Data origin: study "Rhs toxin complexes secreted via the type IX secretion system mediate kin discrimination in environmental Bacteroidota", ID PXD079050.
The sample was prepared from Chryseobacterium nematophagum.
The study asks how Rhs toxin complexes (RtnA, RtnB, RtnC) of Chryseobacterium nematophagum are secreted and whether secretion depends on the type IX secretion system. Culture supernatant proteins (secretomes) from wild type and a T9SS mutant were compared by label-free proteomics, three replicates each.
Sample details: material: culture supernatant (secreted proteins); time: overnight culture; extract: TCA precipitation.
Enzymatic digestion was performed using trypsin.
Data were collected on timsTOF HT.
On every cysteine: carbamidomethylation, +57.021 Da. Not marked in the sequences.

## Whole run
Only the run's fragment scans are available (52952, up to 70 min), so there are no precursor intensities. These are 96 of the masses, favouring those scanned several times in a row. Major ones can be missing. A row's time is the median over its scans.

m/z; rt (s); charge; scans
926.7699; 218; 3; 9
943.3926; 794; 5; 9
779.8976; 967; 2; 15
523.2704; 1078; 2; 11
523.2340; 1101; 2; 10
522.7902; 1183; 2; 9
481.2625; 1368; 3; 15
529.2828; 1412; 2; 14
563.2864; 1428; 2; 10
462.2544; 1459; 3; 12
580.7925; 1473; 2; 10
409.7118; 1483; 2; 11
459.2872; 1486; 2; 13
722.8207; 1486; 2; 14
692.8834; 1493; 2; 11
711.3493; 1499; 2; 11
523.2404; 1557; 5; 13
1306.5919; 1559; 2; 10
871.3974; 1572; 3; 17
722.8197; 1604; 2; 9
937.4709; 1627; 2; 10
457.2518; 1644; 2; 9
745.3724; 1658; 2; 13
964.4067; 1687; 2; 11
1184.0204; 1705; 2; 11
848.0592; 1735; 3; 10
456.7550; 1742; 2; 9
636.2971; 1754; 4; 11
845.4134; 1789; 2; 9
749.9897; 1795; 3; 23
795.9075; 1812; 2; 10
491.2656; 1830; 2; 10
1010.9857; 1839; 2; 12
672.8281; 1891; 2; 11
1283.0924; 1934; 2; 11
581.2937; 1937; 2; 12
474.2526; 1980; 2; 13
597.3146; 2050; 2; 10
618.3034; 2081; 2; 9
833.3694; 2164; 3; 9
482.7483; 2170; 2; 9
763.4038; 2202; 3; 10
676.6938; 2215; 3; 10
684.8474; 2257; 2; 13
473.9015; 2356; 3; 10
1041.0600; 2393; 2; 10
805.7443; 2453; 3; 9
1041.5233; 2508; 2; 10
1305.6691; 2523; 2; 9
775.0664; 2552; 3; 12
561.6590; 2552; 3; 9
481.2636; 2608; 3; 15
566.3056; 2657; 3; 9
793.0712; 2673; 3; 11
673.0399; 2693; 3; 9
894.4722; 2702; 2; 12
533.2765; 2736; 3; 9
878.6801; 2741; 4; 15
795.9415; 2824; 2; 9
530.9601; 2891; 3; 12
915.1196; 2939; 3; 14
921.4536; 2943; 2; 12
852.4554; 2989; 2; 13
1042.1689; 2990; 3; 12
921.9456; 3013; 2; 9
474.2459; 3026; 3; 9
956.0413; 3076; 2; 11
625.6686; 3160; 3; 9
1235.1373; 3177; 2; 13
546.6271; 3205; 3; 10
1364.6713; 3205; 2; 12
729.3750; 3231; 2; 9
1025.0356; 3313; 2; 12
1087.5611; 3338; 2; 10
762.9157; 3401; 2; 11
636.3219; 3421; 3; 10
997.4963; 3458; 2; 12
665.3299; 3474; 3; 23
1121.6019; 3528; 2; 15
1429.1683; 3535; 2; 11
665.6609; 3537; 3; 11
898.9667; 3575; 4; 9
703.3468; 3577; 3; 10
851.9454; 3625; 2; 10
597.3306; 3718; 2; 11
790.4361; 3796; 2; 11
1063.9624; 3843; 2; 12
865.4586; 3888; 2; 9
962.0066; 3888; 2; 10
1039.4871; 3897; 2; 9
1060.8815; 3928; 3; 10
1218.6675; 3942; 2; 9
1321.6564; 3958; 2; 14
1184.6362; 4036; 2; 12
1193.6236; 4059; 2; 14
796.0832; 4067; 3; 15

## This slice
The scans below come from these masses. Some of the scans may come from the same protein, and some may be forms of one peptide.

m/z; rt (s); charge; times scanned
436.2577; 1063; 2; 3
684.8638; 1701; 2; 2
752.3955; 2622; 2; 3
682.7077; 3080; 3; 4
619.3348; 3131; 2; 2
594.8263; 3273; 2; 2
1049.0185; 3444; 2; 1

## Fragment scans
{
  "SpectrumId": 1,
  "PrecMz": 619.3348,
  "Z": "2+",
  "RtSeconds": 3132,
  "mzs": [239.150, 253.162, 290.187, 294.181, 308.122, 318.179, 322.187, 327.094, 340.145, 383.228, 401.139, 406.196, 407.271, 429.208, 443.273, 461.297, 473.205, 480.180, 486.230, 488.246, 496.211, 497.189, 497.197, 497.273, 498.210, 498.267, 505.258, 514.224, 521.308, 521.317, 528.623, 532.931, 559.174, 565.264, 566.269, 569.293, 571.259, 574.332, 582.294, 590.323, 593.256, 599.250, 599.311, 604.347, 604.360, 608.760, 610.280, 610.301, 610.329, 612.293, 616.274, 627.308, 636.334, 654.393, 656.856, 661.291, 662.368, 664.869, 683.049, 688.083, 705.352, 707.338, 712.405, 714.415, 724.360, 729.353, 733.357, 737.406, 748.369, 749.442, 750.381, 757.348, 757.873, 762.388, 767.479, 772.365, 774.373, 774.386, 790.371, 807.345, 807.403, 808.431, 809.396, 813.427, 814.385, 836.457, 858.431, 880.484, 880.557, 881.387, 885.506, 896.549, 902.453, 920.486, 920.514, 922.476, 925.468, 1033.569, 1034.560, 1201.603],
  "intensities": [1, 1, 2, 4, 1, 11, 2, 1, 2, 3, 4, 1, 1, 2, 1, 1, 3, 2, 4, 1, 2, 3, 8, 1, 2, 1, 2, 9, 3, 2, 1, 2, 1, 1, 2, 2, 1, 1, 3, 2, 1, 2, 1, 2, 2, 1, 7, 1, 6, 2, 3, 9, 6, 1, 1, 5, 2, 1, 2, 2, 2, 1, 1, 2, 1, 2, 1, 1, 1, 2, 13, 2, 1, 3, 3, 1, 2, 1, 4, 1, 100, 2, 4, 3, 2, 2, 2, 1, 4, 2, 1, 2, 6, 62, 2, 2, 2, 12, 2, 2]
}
Ranked matches:
1) GFLLGNDNIFK - 99%
Labelled peaks:
a3: 290.187
y2: 294.181
b3: 318.179
GNDN internal: 401.139
y3: 407.271
y4: 521.308
precursor-H2O 2+: 610.329
y5: 636.334
y6-NH3: 733.357
y6: 750.381
y7-NH3: 790.371
y7: 807.403
b8-NH3: 814.385
y8: 920.486
y9: 1033.569

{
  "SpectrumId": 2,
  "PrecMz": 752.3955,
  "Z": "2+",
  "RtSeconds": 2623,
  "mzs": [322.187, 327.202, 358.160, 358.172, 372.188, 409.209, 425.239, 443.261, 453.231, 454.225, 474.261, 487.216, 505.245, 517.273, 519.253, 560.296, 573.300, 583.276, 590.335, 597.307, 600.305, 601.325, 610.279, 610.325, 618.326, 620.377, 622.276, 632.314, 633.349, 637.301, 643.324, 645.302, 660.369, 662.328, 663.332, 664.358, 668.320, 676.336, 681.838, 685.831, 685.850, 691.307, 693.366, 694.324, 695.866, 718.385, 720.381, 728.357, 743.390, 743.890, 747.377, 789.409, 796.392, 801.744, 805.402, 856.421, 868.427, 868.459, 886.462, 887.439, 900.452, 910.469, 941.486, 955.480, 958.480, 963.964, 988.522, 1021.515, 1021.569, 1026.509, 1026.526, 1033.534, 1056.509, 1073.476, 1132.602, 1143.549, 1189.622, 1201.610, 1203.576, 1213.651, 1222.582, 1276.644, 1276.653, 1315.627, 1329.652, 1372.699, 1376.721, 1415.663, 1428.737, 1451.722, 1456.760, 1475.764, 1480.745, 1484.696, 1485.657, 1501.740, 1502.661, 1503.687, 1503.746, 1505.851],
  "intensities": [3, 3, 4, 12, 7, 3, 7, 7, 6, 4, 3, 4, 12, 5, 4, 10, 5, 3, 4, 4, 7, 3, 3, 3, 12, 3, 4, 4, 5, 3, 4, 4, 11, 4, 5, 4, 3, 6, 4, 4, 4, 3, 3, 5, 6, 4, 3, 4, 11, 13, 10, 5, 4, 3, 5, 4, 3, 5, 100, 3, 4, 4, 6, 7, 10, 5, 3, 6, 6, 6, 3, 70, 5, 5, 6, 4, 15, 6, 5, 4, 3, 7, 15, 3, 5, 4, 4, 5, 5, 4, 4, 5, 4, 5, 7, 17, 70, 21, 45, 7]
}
Ranked matches:
1) INSGVFPEVSGLER - 99%
Labelled peaks:
NSGV internal: 358.172
b4: 372.188
b5-NH3: 454.225
y9 2+: 517.273
a6: 590.335
b6: 618.326
y6: 660.369
precursor-H2O 2+: 743.390
precursor-H2O 2+ 13C: 743.890
y7: 789.409
y8-H2O: 868.459
y8: 886.462
y9: 1033.534
y10: 1132.602
y11: 1189.622
y12: 1276.653
y13-H2O: 1372.699

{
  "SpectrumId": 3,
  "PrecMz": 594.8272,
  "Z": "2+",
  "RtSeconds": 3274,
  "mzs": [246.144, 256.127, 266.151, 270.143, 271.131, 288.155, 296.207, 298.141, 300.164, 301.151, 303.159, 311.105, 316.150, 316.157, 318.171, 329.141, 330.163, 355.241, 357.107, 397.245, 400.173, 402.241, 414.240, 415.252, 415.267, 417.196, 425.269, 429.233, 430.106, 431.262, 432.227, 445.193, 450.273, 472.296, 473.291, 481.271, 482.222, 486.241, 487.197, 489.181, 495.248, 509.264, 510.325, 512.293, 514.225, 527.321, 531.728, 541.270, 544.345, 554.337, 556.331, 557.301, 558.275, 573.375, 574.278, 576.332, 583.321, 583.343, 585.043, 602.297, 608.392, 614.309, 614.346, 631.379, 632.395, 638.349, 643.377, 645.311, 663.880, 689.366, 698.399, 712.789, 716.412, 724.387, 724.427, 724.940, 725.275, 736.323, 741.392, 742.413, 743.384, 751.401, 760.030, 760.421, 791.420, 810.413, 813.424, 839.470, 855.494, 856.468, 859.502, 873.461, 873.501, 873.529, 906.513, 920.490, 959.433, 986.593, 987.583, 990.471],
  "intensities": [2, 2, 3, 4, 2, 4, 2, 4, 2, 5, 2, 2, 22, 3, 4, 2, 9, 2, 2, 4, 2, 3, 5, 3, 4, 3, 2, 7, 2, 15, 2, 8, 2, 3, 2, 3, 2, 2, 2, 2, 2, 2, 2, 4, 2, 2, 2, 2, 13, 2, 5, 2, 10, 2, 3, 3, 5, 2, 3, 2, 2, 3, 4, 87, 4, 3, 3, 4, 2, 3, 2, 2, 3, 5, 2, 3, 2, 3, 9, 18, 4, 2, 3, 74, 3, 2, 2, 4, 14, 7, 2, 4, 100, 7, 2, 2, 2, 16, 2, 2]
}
Ranked matches:
1) SDILESLLNGK - 99%
Labelled peaks:
a3: 288.155
b3-H2O: 298.141
y3-NH3: 301.151
b3: 316.150
y3: 318.171
LES internal: 330.163
y4-NH3: 414.240
b4: 429.233
y4: 431.262
y5-NH3: 527.321
y5: 544.345
b5: 558.275
y6-NH3: 614.346
y6: 631.379
b6: 645.311
y7-H2O: 742.413
y7-NH3: 743.384
y7: 760.421
y8-H2O: 855.494
y8-NH3: 856.468
y8: 873.501
y9: 986.593

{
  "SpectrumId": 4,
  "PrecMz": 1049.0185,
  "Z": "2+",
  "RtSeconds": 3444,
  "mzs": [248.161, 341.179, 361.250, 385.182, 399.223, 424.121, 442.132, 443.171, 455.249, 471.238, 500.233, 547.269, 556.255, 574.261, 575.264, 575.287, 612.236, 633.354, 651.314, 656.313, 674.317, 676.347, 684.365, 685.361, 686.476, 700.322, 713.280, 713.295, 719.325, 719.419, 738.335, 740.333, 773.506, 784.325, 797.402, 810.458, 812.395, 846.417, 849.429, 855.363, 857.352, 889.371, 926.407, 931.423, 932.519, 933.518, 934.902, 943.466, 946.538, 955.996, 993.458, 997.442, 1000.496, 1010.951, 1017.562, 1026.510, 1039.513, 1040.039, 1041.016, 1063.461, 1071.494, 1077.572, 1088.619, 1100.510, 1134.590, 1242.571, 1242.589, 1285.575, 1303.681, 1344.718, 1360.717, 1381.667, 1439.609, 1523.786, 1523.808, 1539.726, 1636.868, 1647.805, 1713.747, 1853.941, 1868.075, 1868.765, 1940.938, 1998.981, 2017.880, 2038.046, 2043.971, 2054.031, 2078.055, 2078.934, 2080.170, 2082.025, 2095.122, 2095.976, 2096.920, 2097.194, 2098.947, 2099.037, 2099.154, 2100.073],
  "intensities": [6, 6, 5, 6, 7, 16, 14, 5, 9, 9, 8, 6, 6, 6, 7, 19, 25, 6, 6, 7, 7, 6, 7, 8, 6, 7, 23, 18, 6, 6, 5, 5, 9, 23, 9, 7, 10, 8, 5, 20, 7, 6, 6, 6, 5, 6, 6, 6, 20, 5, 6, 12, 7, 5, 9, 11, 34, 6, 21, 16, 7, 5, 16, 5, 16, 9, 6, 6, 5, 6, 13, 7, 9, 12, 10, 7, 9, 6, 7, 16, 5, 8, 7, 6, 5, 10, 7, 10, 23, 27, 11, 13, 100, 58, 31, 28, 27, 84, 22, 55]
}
Ranked matches:
1) GANSMLYGNTAAGGIINMITK - 90%
Labelled peaks:
y2: 248.161
y3: 361.250
b5-H2O: 443.171
b6-H2O: 556.255
b6: 574.261
b7-H2O: 719.325
y6: 719.419
y9: 946.538
y10: 1017.562
precursor-H2O 2+: 1040.039
b11-NH3: 1063.461
y11: 1088.619
y13: 1303.681
y14: 1360.717
y15: 1523.786
y16: 1636.868

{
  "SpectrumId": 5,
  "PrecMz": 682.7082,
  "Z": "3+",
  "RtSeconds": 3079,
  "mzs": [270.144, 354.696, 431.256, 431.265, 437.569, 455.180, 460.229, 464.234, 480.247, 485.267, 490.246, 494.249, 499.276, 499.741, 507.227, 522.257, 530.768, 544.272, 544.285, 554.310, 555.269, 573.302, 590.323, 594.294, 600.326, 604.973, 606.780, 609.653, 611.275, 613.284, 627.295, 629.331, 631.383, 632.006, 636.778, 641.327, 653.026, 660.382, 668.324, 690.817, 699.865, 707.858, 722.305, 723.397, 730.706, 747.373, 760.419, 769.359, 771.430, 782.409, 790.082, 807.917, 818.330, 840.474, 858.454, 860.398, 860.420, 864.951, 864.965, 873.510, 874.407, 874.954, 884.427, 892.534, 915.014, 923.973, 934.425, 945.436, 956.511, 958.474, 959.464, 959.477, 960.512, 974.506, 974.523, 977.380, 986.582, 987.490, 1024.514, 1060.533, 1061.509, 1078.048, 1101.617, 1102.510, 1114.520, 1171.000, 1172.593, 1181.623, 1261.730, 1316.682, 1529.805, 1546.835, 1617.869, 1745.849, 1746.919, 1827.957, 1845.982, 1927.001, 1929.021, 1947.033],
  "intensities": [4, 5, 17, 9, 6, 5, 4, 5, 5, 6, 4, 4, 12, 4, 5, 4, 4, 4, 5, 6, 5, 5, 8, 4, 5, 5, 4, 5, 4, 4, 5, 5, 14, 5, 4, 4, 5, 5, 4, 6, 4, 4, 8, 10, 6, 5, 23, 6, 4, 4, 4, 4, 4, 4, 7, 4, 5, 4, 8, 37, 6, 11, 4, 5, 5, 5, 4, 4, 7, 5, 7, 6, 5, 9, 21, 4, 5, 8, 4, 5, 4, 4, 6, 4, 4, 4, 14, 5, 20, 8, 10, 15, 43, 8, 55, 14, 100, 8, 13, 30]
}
Relative to scan 3, the neutral mass is about 857.46 Da heavier. The peaks in common include scan 3's y4, y6, y7, y8 and y9.
Ranked matches:
1) VTVEATEKSDILESLLNGK - 99%
Labelled peaks:
y4: 431.265
b9-H2O 2+: 464.234
b10-NH3 2+: 522.257
b10 2+: 530.768
y6: 631.383
b13-NH3 2+: 699.865
y13 2+: 723.397
y7: 760.419
b8: 858.454
y16-H2O 2+: 864.951
b16 2+: 864.965
y8: 873.510
y9: 986.582
b10: 1060.533
y10: 1101.617
y14-NH3: 1529.805
y14: 1546.835
y15: 1617.869
y16: 1746.919
y17-H2O: 1827.957
y17: 1845.982
y18-H2O: 1929.021
y18: 1947.033

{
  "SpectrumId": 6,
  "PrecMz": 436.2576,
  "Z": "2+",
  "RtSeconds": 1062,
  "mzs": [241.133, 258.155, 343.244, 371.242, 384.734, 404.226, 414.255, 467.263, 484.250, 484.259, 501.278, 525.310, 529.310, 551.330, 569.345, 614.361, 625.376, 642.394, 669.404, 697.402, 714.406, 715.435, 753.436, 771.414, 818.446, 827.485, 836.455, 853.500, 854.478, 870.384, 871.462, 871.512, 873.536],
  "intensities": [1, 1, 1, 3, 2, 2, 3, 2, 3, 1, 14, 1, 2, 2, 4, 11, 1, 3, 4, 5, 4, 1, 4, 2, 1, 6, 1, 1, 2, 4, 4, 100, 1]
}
Ranked matches:
1) TRIPTQR - 99%
Labelled peaks:
b2-NH3: 241.133
b2: 258.155
a3: 343.244
b3: 371.242
y3: 404.226
y4-NH3: 484.250
y4: 501.278
b5-H2O: 551.330
b5: 569.345
y5: 614.361
a6: 669.404
b6: 697.402
y6-NH3: 753.436
precursor: 871.512

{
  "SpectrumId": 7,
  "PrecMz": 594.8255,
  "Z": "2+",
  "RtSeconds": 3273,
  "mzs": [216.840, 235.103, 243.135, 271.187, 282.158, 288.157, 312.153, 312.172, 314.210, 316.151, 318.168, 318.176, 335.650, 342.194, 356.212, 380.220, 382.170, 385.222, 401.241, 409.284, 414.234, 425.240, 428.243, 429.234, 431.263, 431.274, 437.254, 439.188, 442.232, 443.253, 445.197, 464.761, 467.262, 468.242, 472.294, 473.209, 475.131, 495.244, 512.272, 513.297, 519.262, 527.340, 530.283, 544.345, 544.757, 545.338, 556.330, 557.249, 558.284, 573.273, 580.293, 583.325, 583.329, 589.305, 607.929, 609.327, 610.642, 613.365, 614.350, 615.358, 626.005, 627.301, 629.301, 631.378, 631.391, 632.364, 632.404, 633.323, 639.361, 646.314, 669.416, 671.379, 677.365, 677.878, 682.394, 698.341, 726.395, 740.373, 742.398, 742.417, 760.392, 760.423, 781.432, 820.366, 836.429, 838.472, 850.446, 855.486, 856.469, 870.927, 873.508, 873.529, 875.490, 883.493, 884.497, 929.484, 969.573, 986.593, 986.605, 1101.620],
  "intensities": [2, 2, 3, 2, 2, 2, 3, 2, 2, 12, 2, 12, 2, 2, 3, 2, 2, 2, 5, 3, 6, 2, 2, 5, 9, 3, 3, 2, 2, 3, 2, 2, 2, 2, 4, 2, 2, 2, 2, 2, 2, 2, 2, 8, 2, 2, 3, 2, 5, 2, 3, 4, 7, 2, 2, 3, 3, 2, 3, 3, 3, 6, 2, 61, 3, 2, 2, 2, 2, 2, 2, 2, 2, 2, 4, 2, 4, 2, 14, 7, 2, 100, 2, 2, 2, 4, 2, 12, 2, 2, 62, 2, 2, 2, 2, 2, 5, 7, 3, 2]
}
Same precursor as scan 3 and at about the same time. The peaks in common include that scan's b5, y3, y4, y5, y6, y7, y8 and y9.
Ranked matches:
1) SDILESLLNGK - 99%
Labelled peaks:
LE internal: 243.135
a3: 288.157
SLL internal: 314.210
b3: 316.151
y3: 318.176
a4: 401.241
y4-NH3: 414.234
y8-H2O 2+: 428.243
b4: 429.234
y4: 431.263
y8 2+: 437.254
ILES internal: 443.253
a5: 530.283
y5: 544.345
b5: 558.284
y6-H2O: 613.365
y6-NH3: 614.350
b6-H2O: 627.301
y6: 631.378
b7-H2O: 740.373
y7-H2O: 742.417
y7: 760.423
y8-H2O: 855.486
y8-NH3: 856.469
y8: 873.508
y9-NH3: 969.573
y9: 986.593
y10: 1101.620

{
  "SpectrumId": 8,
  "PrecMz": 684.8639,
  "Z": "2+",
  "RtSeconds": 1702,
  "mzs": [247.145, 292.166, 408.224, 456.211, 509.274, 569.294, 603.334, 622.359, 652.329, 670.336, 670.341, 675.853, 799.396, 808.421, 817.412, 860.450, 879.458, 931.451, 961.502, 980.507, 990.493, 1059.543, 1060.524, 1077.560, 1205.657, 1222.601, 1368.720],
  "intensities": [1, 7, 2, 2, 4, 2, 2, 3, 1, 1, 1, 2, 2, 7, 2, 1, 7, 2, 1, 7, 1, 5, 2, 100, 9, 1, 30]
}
Ranked matches:
1) YKPTAGEITFNK - 99%
Labelled peaks:
b2: 292.166
y3: 408.224
PTAGE internal: 456.211
y4: 509.274
PTAGEI internal: 569.294
y11 2+: 603.334
y5: 622.359
precursor-H2O 2+: 675.853
y7: 808.421
b8: 860.450
y8: 879.458
b9: 961.502
y9: 980.507
y10-H2O: 1059.543
y10-NH3: 1060.524
y10: 1077.560
y11: 1205.657
b11: 1222.601
precursor: 1368.720

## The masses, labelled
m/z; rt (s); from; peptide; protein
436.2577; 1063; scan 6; TRIPTQR; TonB-dependent siderophore receptor (A0A3M7L5T0)
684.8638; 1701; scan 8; YKPTAGEITFNK; Type VI secretion system needle protein Hcp (A0A3M7TE71)
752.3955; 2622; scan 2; INSGVFPEVSGLER; TonB-dependent siderophore receptor (A0A3M7L5T0)
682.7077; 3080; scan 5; VTVEATEKSDILESLLNGK; Type VI secretion system needle protein Hcp (A0A3M7TE71)
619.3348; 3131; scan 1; GFLLGNDNIFK; TonB-dependent siderophore receptor (A0A3M7L5T0)
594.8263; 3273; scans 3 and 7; SDILESLLNGK; Type VI secretion system needle protein Hcp (A0A3M7TE71)
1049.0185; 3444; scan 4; GANSMLYGNTAAGGIINMITK; TonB-dependent siderophore receptor (A0A3M7L5T0)

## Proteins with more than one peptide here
- Scans 1, 2, 4 and 6: 4 peptides of TonB-dependent siderophore receptor (D1632_16715, A0A3M7L5T0). These scans cover residues 109-119, 124-137, 143-163 and 433-439 of its 753 residues.
- Scans 3, 5, 7 and 8: 3 peptides of Type VI secretion system needle protein Hcp (D1631_07655, A0A3M7TE71). These scans cover residues 48-78 of its 135 residues.